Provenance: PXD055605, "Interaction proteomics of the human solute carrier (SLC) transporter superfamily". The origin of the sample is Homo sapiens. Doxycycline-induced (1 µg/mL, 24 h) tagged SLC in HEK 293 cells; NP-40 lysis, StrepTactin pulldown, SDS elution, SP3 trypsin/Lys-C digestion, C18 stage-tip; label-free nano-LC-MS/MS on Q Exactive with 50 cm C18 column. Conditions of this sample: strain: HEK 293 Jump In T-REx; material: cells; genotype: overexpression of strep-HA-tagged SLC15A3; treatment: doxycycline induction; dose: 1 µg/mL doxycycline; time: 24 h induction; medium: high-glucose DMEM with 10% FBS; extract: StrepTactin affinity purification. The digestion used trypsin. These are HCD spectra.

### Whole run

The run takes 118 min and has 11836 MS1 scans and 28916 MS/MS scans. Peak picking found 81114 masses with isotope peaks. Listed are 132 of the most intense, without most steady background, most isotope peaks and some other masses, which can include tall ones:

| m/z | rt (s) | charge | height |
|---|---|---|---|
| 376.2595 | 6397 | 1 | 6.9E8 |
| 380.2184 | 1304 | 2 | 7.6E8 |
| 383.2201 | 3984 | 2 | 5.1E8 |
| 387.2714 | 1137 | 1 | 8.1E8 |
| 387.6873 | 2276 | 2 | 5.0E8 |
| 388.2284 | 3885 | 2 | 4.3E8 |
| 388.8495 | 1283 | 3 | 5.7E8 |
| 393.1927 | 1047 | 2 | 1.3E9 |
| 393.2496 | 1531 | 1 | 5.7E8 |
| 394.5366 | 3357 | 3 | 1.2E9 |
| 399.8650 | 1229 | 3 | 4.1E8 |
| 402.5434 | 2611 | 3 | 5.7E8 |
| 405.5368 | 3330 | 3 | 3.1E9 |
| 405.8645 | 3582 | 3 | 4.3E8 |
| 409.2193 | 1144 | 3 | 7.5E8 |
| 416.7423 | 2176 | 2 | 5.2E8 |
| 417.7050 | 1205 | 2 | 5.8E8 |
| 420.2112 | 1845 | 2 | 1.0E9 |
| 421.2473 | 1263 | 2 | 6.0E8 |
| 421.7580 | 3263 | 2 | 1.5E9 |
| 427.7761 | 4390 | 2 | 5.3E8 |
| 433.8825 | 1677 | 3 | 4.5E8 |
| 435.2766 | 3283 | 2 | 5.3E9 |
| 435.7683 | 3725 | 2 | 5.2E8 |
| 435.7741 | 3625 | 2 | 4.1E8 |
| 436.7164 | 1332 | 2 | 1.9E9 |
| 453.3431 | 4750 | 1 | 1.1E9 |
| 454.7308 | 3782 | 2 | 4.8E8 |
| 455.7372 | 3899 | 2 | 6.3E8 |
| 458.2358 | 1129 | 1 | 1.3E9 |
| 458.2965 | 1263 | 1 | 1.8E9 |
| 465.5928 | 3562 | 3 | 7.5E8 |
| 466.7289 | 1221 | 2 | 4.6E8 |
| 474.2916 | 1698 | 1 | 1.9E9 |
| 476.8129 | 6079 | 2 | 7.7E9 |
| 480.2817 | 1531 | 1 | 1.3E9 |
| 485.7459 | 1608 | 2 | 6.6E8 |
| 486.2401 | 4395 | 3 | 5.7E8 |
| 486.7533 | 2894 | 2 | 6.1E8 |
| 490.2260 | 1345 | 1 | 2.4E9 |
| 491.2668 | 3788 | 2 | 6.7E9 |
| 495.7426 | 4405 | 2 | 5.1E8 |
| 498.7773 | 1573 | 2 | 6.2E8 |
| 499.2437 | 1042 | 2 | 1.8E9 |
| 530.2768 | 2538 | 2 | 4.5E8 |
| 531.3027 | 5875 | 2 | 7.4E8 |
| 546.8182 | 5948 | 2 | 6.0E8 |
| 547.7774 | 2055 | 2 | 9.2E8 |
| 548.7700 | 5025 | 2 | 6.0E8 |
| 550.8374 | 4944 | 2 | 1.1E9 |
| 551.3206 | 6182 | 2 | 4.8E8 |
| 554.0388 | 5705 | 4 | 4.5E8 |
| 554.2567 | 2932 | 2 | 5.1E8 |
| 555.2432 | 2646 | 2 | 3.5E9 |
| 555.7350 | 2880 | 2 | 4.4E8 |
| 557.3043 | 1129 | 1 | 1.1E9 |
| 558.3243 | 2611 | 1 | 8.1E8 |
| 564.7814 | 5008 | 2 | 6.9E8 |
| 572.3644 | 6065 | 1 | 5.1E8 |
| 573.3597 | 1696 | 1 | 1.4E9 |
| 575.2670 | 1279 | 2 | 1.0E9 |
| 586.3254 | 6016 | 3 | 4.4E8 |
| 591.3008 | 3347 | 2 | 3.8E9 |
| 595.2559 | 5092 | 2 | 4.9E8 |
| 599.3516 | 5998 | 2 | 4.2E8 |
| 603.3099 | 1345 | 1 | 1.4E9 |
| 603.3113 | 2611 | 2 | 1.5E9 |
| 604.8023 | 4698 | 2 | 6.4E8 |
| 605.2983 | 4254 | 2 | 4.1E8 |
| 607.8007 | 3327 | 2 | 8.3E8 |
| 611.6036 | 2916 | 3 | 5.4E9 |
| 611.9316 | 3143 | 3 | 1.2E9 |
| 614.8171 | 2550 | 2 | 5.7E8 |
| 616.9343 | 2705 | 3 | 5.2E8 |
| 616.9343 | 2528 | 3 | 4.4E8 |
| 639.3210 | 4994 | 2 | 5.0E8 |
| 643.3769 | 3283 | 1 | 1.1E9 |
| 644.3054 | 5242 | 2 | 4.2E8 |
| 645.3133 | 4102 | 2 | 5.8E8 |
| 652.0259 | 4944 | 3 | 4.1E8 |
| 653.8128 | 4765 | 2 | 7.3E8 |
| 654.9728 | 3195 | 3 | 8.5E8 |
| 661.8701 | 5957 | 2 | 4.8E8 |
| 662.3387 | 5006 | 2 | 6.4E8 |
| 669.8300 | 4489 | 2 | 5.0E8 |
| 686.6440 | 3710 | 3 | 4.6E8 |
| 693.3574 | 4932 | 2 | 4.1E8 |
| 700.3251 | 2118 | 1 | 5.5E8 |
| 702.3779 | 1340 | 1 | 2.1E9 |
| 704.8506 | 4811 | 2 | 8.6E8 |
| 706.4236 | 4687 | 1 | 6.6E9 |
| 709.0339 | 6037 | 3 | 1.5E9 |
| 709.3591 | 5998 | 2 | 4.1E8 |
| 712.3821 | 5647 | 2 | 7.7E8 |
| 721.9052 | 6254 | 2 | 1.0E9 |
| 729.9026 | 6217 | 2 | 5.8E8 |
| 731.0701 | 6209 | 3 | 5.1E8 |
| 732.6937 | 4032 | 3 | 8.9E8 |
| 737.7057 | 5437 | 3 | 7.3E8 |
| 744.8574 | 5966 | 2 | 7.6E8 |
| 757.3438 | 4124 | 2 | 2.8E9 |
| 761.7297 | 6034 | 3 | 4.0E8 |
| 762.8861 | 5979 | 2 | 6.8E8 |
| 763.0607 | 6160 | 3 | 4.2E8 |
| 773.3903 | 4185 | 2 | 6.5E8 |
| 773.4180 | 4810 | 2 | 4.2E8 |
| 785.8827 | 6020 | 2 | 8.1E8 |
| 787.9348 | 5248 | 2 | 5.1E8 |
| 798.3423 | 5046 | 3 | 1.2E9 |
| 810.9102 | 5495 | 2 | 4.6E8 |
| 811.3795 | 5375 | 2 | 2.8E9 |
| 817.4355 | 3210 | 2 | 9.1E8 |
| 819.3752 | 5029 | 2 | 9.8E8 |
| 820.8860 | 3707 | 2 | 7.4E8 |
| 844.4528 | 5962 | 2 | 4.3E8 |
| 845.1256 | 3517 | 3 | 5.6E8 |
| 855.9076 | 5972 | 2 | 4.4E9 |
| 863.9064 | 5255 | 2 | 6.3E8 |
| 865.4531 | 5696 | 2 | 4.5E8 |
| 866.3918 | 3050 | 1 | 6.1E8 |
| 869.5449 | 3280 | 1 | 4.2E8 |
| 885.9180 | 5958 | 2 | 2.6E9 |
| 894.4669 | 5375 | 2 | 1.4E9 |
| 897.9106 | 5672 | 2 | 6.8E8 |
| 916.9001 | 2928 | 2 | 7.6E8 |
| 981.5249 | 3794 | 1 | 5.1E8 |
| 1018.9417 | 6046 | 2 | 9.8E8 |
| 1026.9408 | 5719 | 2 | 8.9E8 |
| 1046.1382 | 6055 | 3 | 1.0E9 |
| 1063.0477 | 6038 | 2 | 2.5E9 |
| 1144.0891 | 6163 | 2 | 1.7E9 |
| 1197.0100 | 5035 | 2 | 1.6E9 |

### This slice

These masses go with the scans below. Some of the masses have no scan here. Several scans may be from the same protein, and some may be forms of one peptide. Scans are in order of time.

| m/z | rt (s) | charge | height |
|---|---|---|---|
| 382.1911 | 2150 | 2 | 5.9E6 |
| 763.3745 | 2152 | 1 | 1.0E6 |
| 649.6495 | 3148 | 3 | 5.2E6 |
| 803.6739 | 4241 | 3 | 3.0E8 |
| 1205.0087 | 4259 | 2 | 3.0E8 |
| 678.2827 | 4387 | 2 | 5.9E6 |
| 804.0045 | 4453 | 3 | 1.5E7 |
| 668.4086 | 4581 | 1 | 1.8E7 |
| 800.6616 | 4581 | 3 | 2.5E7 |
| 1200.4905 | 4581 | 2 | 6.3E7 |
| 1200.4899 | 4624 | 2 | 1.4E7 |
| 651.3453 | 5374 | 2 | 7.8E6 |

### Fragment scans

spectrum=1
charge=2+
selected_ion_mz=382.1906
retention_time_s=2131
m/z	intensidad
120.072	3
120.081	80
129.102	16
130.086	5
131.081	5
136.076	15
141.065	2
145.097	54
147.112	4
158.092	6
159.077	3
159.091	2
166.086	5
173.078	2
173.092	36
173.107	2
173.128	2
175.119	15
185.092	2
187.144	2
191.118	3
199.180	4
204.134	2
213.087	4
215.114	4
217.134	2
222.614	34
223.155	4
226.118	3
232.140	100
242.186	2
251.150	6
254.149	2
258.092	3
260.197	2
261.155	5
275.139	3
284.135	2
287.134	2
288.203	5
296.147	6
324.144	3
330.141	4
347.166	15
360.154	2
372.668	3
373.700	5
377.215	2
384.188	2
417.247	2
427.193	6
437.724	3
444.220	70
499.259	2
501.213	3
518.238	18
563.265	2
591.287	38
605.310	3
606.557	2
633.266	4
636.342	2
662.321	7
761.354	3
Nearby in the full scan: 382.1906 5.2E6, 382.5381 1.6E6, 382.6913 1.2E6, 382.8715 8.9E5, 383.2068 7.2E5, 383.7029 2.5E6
Peak labels: 175.12: y1 +R, 232.14: y2 +G, 347.17: y3 +D, 444.22: y4 +P, 222.61: y4++, 591.29: y5 +F, 296.15: y5++, 662.32: y6 +A, 173.09: b2 +TA, 158.09: y1-NH3, 215.11: y2-NH3, 330.14: y3-NH3, 427.19: y4-NH3, 145.10: a2, 185.09: PD-CO internal, 213.09: PD internal, 360.15: FPD internal, 120.08: immonium F
Proposed peptide: TAFPDGR
Match probability: 0.99
Not ruled out: n/a

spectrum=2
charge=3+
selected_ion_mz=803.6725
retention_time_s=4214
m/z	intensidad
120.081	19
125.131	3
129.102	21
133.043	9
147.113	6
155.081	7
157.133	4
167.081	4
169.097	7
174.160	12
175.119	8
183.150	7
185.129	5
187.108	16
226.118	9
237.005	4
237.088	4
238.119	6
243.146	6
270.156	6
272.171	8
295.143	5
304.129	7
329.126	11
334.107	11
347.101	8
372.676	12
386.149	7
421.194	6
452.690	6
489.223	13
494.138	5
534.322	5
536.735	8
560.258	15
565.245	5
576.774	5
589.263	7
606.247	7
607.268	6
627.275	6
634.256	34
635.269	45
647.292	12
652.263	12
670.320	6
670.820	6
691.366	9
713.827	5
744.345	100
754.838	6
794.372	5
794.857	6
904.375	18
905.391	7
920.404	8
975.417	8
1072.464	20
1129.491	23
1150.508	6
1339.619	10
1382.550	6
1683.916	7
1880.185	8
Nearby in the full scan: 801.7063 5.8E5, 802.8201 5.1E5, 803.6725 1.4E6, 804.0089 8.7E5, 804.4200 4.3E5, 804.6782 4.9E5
Peak labels: 175.12: y1 +R, 272.17: y2 +P, 489.22: y4 +GC(cam), 560.26: y5 +A, 647.29: y6 +S, 744.35: y7 +P, 372.68: y7++, 904.38: y8 +C(cam), 452.69: y8++, 975.42: y9 +A, 1072.46: y10 +P, 536.74: y10++, 1129.49: y11 +G, 565.25: y11++, 1339.62: y13 +PL, 670.32: y13++, 713.83: y14++ +S, 304.13: b3-H2O, 155.08: GP internal, 169.10: PA internal, 226.12: GPA internal, 329.13: PAC(cam) internal, 334.11: GEM(ox) internal, 347.10: C(cam)GE internal, 386.15: GPAC(cam) internal, 494.14: C(cam)GEM(ox) internal, 120.08: immonium F, 133.04: immonium C(cam), 670.82: y13++ isotope
Proposed peptide: SSFC(cam)GEM(ox)PASPLGPAC(cam)PSAGC(cam)PR
Match probability: 0.99
Not ruled out: n/a

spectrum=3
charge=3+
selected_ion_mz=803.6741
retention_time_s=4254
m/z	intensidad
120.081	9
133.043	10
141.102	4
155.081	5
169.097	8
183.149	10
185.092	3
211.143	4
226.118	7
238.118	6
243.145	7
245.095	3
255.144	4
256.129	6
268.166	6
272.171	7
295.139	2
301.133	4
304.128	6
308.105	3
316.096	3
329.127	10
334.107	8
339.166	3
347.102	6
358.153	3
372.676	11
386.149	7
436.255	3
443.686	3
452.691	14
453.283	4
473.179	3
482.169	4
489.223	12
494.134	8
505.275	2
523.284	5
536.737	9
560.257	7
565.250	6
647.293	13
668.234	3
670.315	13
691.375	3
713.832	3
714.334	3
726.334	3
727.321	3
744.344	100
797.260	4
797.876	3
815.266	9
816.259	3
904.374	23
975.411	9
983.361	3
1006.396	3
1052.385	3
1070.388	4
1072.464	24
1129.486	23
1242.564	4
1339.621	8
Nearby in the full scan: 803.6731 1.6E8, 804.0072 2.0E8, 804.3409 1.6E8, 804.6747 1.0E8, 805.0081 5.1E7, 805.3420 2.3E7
Same precursor as scan 2. The peaks in common include scan 2's y9, y10, y10++, y11, y11++, y13, y13++ and y14++.
Peak labels: 272.17: y2 +PR, 489.22: y4 +GC(cam), 560.26: y5 +A, 647.29: y6 +S, 744.34: y7 +P, 372.68: y7++, 904.37: y8 +C(cam), 452.69: y8++, 975.41: y9 +A, 1072.46: y10 +P, 536.74: y10++, 1129.49: y11 +G, 565.25: y11++, 1242.56: y12 +L, 1339.62: y13 +P, 670.32: y13++, 713.83: y14++ +S, 797.88: y16++ +PA, 482.17: b4, 668.23: b6 +GE, 815.27: b7 +M(ox), 983.36: b9 +PA, 1070.39: b10 +S, 255.14: y2-NH3, 726.33: y7-H2O, 727.32: y7-NH3, 443.69: y8-H2O++, 304.13: b3-H2O, 797.26: b7-H2O, 1006.40: b10-CH4SO, 1052.39: b10-H2O, 141.10: PA-CO internal, 155.08: GP internal, 169.10: PA internal, 183.15: PL-CO internal, 185.09: SP internal, 211.14: PL internal, 226.12: GPA internal, 238.12: PAS-H2O internal, 245.10: M(ox)P internal, 256.13: PAS internal, 268.17: PLG internal, 308.11: FC(cam) internal, 316.10: GEM(ox)-H2O internal, 329.13: PAC(cam) internal, 334.11: GEM(ox) internal, 347.10: C(cam)GE internal, 386.15: GPAC(cam) internal, 436.26: PLGPA internal, 473.18: PSAGC(cam) internal, 494.13: C(cam)GEM(ox) internal, 523.28: PASPLG internal, 120.08: immonium F, 133.04: immonium C(cam), 714.33: y14++ isotope
Proposed peptide: SSFC(cam)GEM(ox)PASPLGPAC(cam)PSAGC(cam)PR
Match probability: 0.99
Not ruled out: n/a

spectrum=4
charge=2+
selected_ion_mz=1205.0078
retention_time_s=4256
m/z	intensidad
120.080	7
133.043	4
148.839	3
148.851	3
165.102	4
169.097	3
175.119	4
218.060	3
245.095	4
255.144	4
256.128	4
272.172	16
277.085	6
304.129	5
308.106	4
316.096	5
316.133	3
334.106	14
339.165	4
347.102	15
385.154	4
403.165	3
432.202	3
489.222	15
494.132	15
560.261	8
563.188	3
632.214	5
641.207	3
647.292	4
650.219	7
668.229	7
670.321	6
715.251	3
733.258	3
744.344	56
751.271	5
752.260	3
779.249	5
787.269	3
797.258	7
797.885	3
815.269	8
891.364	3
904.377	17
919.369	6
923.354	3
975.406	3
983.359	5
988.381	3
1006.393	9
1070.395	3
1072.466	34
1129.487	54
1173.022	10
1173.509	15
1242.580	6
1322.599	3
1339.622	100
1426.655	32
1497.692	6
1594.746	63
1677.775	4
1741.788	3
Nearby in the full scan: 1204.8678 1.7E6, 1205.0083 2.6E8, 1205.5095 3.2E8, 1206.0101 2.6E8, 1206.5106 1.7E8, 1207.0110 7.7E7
The same neutral mass as scan 3, in a different charge state and at about the same time. Recurring here: scan 3's y7, y8, y9, y10, y11, y12, y13 and y13++.
Peak labels: 175.12: y1 +R, 272.17: y2 +P, 432.20: y3 +C(cam), 489.22: y4 +G, 560.26: y5 +A, 647.29: y6 +S, 744.34: y7 +P, 904.38: y8 +C(cam), 975.41: y9 +A, 1072.47: y10 +P, 1129.49: y11 +G, 1242.58: y12 +L, 1339.62: y13 +P, 670.32: y13++, 1426.66: y14 +S, 1497.69: y15 +A, 1594.75: y16 +P, 1741.79: y17 +M(ox), 668.23: b6, 815.27: b7 +M(ox), 983.36: b9 +PA, 1070.40: b10 +S, 255.14: y2-NH3, 1322.60: y13-NH3, 1677.78: y17-CH4SO, 304.13: b3-H2O, 650.22: b6-H2O, 751.27: b7-CH4SO, 797.26: b7-H2O, 1006.39: b10-CH4SO, 787.27: a7, 169.10: PA internal, 218.06: C(cam)G internal, 245.10: M(ox)P internal, 256.13: PAS internal, 277.09: EM(ox) internal, 308.11: FC(cam) internal, 316.10: GEM(ox)-H2O internal, 316.13: M(ox)PA internal, 334.11: GEM(ox) internal, 347.10: C(cam)GE internal, 403.17: M(ox)PAS internal, 120.08: immonium F, 133.04: immonium C(cam)
Proposed peptide: SSFC(cam)GEM(ox)PASPLGPAC(cam)PSAGC(cam)PR
Match probability: 0.99
Not ruled out: n/a

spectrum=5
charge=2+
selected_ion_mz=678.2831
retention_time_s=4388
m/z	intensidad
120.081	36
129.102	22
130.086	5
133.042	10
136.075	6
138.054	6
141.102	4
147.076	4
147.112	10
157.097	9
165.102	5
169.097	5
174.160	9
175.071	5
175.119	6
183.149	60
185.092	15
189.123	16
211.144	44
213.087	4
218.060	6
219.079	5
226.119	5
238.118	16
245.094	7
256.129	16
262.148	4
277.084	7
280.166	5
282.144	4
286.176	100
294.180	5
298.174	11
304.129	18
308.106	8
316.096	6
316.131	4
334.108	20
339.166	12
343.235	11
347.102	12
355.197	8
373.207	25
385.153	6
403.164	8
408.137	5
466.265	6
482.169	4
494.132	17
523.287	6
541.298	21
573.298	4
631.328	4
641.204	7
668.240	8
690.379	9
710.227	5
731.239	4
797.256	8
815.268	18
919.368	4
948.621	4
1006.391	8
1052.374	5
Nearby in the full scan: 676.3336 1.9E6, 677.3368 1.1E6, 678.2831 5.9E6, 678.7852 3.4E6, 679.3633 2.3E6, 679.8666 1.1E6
Against scan 3, this peptide measures about 1053.45 Da lighter. The peaks in common include scan 3's b4, b6 and b7. Moved by the same mass: scan 3's y13 to 286.18 (y3 here).
Peak labels: 189.12: y2 +LG, 286.18: y3 +P, 373.21: y4 +S, 541.30: y6 +PA, 175.07: b2 +SS, 482.17: b4 +FC(cam), 668.24: b6 +GE, 815.27: b7 +M(ox), 355.20: y4-H2O, 523.29: y6-H2O, 304.13: b3-H2O, 797.26: b7-H2O, 1006.39: b10-CH4SO, 1052.37: b10-H2O, 147.08: a2, 238.12: PAS-H2O internal, 256.13: PAS internal, 280.17: SPL-H2O internal, 298.17: SPL internal, 316.10: GEM(ox)-H2O internal, 316.13: M(ox)PA internal, 334.11: GEM(ox) internal, 347.10: C(cam)GE internal, 403.16: M(ox)PAS internal, 466.27: PASPL internal, 120.08: immonium F, 133.04: immonium C(cam)
Proposed peptide: SSFC(cam)GEM(ox)PASPLG
Match probability: 0.99
Not ruled out: n/a

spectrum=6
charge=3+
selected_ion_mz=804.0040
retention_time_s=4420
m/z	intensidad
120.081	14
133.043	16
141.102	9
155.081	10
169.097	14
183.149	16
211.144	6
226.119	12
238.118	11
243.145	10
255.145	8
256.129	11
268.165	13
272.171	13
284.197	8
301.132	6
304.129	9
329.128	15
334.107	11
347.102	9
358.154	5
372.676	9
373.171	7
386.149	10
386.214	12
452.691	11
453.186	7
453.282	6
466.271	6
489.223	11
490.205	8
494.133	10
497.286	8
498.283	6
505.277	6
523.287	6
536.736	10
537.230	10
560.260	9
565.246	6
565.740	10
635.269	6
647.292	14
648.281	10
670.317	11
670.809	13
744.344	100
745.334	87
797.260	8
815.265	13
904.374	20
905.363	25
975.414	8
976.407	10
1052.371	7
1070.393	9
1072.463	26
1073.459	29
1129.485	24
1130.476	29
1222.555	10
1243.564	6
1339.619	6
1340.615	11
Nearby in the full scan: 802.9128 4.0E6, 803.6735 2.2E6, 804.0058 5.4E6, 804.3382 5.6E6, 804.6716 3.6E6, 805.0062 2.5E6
Peak labels: none
Proposed peptide: unassigned

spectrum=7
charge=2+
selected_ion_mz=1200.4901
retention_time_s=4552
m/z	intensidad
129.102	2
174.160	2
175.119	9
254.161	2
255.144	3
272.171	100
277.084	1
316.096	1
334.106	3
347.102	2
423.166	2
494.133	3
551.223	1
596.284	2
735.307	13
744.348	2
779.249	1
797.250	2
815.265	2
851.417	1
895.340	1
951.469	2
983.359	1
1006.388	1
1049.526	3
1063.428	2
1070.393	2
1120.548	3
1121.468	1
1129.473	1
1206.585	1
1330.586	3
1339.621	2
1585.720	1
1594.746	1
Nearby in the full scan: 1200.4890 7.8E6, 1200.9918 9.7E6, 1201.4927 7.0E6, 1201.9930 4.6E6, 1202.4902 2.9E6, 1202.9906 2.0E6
Peak labels: 175.12: y1 +R, 272.17: y2 +P, 423.17: y3 +C(triox), 551.22: y5 +AG, 735.31: y7 +PS, 895.34: y8 +C(cam), 1063.43: y10 +PA, 1330.59: y13 +PLG, 1585.72: y16 +PAS, 815.27: b7, 983.36: b9 +PA, 1070.39: b10 +S, 254.16: y2-H2O, 255.14: y2-NH3, 797.25: b7-H2O, 1006.39: b10-CH4SO, 277.08: EM(ox) internal, 316.10: GEM(ox)-H2O internal, 334.11: GEM(ox) internal, 347.10: C(cam)GE internal, 494.13: C(cam)GEM(ox) internal, 596.28: PLGPAC(cam) internal
Proposed peptide: SSFC(cam)GEM(ox)PASPLGPAC(cam)PSAGC(triox)PR
Match probability: 0.40
Not ruled out: other 0.60

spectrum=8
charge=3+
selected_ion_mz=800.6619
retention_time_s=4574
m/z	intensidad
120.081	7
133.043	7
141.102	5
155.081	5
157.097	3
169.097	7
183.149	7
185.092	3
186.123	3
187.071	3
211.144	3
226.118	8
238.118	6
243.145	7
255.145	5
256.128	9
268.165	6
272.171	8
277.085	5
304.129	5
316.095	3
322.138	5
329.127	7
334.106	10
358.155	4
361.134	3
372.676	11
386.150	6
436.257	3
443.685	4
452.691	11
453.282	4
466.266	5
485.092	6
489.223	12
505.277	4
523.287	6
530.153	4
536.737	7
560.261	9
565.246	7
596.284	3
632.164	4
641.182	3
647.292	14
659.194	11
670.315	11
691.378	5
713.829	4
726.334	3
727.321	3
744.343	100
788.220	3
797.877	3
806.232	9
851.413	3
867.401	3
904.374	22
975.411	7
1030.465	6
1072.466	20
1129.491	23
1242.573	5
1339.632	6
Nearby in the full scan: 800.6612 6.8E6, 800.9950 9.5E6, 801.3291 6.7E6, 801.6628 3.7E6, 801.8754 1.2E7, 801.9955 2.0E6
Compared with scan 2, the neutral mass is about 9.03 Da lighter. The peaks in common include scan 2's y9, y10, y10++, y11, y11++, y13, y13++ and y14++.
Peak labels: 272.17: y2 +PR, 489.22: y4 +GC(cam), 560.26: y5 +A, 647.29: y6 +S, 744.34: y7 +P, 372.68: y7++, 904.37: y8 +C(cam), 452.69: y8++, 975.41: y9 +A, 1072.47: y10 +P, 536.74: y10++, 1129.49: y11 +G, 565.25: y11++, 1242.57: y12 +L, 1339.63: y13 +P, 670.32: y13++, 713.83: y14++ +S, 797.88: y16++ +PA, 322.14: b3 +SSF, 530.15: b5 +C(triox)G, 659.19: b6 +E, 806.23: b7 +M(ox), 255.15: y2-NH3, 726.33: y7-H2O, 727.32: y7-NH3, 443.69: y8-H2O++, 304.13: b3-H2O, 641.18: b6-H2O, 788.22: b7-H2O, 141.10: PA-CO internal, 155.08: GP internal, 157.10: SP-CO internal, 169.10: PA internal, 183.15: PL-CO internal, 185.09: SP internal, 187.07: GE internal, 211.14: PL internal, 226.12: GPA internal, 238.12: PAS-H2O internal, 256.13: PAS internal, 268.17: PLG internal, 277.09: EM(ox) internal, 316.10: GEM(ox)-H2O internal, 329.13: PAC(cam) internal, 334.11: GEM(ox) internal, 386.15: GPAC(cam) internal, 436.26: PLGPA internal, 466.27: PASPL internal, 523.29: PASPLG internal, 596.28: PLGPAC(cam) internal, 120.08: immonium F, 133.04: immonium C(cam)
Proposed peptide: SSFC(triox)GEM(ox)PASPLGPAC(cam)PSAGC(cam)PR
Match probability: 0.85
Not ruled out: other 0.15

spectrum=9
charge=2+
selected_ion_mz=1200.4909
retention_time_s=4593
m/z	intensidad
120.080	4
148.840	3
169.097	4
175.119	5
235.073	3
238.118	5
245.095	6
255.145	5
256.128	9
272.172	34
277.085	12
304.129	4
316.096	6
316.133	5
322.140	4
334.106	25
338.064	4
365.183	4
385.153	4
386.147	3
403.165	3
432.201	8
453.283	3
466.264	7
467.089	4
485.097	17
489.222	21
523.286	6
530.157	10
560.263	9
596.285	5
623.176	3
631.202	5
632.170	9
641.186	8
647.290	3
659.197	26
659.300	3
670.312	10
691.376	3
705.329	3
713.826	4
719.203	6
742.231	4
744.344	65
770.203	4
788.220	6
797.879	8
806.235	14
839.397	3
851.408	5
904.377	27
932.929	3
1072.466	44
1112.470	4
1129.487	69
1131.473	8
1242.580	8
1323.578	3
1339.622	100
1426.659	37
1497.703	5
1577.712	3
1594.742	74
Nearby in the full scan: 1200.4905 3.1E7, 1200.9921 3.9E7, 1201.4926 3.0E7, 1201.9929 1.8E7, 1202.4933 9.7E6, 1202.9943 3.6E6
Same neutral mass as scan 8, in a different charge state and at about the same time. The peaks in common include that scan's y8, y10, y11, y12, y13, y13++, y14++ and y16++.
Peak labels: 175.12: y1 +R, 272.17: y2 +P, 432.20: y3 +C(cam), 489.22: y4 +G, 560.26: y5 +A, 647.29: y6 +S, 744.34: y7 +P, 904.38: y8 +C(cam), 1072.47: y10 +PA, 1129.49: y11 +G, 1242.58: y12 +L, 1339.62: y13 +P, 670.31: y13++, 1426.66: y14 +S, 713.83: y14++, 1497.70: y15 +A, 1594.74: y16 +P, 797.88: y16++, 322.14: b3 +SSF, 530.16: b5 +C(triox)G, 659.20: b6 +E, 806.24: b7 +M(ox), 255.15: y2-NH3, 1112.47: y11-NH3, 705.33: y14-NH3++, 1577.71: y16-NH3, 304.13: b3-H2O, 641.19: b6-H2O, 742.23: b7-CH4SO, 788.22: b7-H2O, 631.20: a6, 169.10: PA internal, 238.12: PAS-H2O internal, 245.10: M(ox)P internal, 256.13: PAS internal, 277.09: EM(ox) internal, 316.10: GEM(ox)-H2O internal, 316.13: M(ox)PA internal, 334.11: GEM(ox) internal, 338.06: C(triox)GE internal, 386.15: GPAC(cam) internal, 403.17: M(ox)PAS internal, 466.26: PASPL internal, 485.10: C(triox)GEM(ox) internal, 523.29: PASPLG internal, 596.29: PLGPAC(cam) internal, 120.08: immonium F
Proposed peptide: SSFC(triox)GEM(ox)PASPLGPAC(cam)PSAGC(cam)PR
Match probability: 0.90
Not ruled out: n/a

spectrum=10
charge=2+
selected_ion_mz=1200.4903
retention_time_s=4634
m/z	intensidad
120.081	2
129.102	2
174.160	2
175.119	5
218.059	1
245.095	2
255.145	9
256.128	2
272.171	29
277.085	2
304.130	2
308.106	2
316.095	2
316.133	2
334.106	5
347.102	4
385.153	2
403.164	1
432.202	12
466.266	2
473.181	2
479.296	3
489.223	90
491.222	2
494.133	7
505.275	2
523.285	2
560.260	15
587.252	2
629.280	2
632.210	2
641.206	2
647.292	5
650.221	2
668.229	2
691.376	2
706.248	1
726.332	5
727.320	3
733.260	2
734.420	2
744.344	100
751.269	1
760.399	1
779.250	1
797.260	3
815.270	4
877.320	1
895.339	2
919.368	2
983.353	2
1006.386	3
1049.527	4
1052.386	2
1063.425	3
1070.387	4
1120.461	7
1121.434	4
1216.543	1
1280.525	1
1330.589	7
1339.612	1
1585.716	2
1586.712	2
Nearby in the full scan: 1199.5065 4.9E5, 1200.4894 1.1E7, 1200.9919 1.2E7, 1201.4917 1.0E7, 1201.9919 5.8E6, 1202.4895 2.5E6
The same precursor as scan 9. A modification may sit on another residue here, which would move the fragments between the two sites. Shared peaks include scan 9's y1, y2, y3, y4, y5, y6 and y7.
Peak labels: 175.12: y1 +R, 272.17: y2 +P, 432.20: y3 +C(cam), 489.22: y4 +G, 560.26: y5 +A, 647.29: y6 +S, 744.34: y7 +P, 895.34: y8 +C(triox), 1063.43: y10 +PA, 1120.46: y11 +G, 1330.59: y13 +PL, 1585.72: y16 +PAS, 668.23: b6, 815.27: b7 +M(ox), 983.35: b9 +PA, 1070.39: b10 +S, 1280.53: b12 +PL, 255.15: y2-NH3, 629.28: y6-H2O, 726.33: y7-H2O, 727.32: y7-NH3, 877.32: y8-H2O, 304.13: b3-H2O, 650.22: b6-H2O, 751.27: b7-CH4SO, 797.26: b7-H2O, 1006.39: b10-CH4SO, 1052.39: b10-H2O, 218.06: C(cam)G internal, 245.10: M(ox)P internal, 256.13: PAS internal, 277.09: EM(ox) internal, 308.11: FC(cam) internal, 316.10: GEM(ox)-H2O internal, 316.13: M(ox)PA internal, 334.11: GEM(ox) internal, 347.10: C(cam)GE internal, 403.16: M(ox)PAS internal, 466.27: PASPL internal, 473.18: PSAGC(cam) internal, 494.13: C(cam)GEM(ox) internal, 523.29: PASPLG internal, 587.25: PLGPAC(triox) internal, 120.08: immonium F, 1586.71: y16 isotope
Proposed peptide: SSFC(cam)GEM(ox)PASPLGPAC(triox)PSAGC(cam)PR
Match probability: 0.90
Not ruled out: n/a

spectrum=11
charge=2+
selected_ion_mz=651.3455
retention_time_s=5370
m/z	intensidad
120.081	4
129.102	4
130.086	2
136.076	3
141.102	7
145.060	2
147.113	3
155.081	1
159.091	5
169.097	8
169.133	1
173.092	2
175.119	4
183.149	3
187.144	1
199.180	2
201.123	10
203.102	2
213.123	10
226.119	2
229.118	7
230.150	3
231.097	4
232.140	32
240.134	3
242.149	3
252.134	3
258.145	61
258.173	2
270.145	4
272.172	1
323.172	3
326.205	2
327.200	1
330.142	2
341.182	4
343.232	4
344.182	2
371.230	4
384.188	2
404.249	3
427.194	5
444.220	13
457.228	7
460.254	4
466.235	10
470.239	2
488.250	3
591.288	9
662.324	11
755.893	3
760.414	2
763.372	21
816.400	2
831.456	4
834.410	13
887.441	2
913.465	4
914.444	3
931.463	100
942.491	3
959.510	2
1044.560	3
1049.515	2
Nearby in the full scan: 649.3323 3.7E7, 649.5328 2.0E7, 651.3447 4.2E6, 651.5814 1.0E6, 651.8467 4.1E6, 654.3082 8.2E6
Compared with scan 1, the neutral mass is about 538.31 Da heavier. The peaks in common include scan 1's y1, y2, y4, y5 and y6.
Peak labels: 175.12: y1 +R, 232.14: y2 +G, 444.22: y4 +PD, 591.29: y5 +F, 662.32: y6 +A, 763.37: y7 +T, 834.41: y8 +A, 931.46: y9 +P, 466.24: y9++, 145.06: b2 +SG, 258.15: b3 +L, 371.23: b4 +L, 330.14: y3-NH3, 427.19: y4-NH3, 816.40: y8-H2O, 914.44: y9-NH3, 457.23: y9-H2O++, 240.13: b3-H2O, 230.15: a3, 343.23: a4, 141.10: PA-CO internal, 155.08: AT-H2O internal, 169.10: PA internal, 173.09: AT internal, 252.13: PAT-H2O internal, 270.15: PAT internal, 341.18: PATA internal, 488.25: PATAF internal, 120.08: immonium F
Proposed peptide: SGLLPATAFPDGR
Match probability: 0.99
Not ruled out: n/a

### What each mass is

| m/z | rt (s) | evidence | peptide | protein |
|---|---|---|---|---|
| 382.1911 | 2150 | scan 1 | TAFPDGR | SLC15A3 |
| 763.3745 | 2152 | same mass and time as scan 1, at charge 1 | TAFPDGR | SLC15A3 |
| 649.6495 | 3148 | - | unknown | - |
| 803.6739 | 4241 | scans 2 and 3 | SSFC(cam)GEM(ox)PASPLGPAC(cam)PSAGC(cam)PR | SLC15A3 |
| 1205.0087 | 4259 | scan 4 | SSFC(cam)GEM(ox)PASPLGPAC(cam)PSAGC(cam)PR | SLC15A3 |
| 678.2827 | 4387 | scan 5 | SSFC(cam)GEM(ox)PASPLG | SLC15A3 |
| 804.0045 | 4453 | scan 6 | unknown | - |
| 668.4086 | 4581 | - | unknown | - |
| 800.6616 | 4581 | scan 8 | SSFC(triox)GEM(ox)PASPLGPAC(cam)PSAGC(cam)PR | SLC15A3 |
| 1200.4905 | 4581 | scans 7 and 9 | SSFC(triox)GEM(ox)PASPLGPAC(cam)PSAGC(cam)PR | SLC15A3 |
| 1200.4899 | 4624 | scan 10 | SSFC(cam)GEM(ox)PASPLGPAC(triox)PSAGC(cam)PR | SLC15A3 |
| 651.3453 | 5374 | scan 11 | SGLLPATAFPDGR | SLC15A3 |

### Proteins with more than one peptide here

- Scans 1, 2, 3, 4, 5, 8, 9, 10 and 11: 4 peptides of Solute carrier family 15 member 3 (SLC15A3, Q8IY34). These scans cover residues 115-150 of its 581 residues. Scan 7 may belong here too.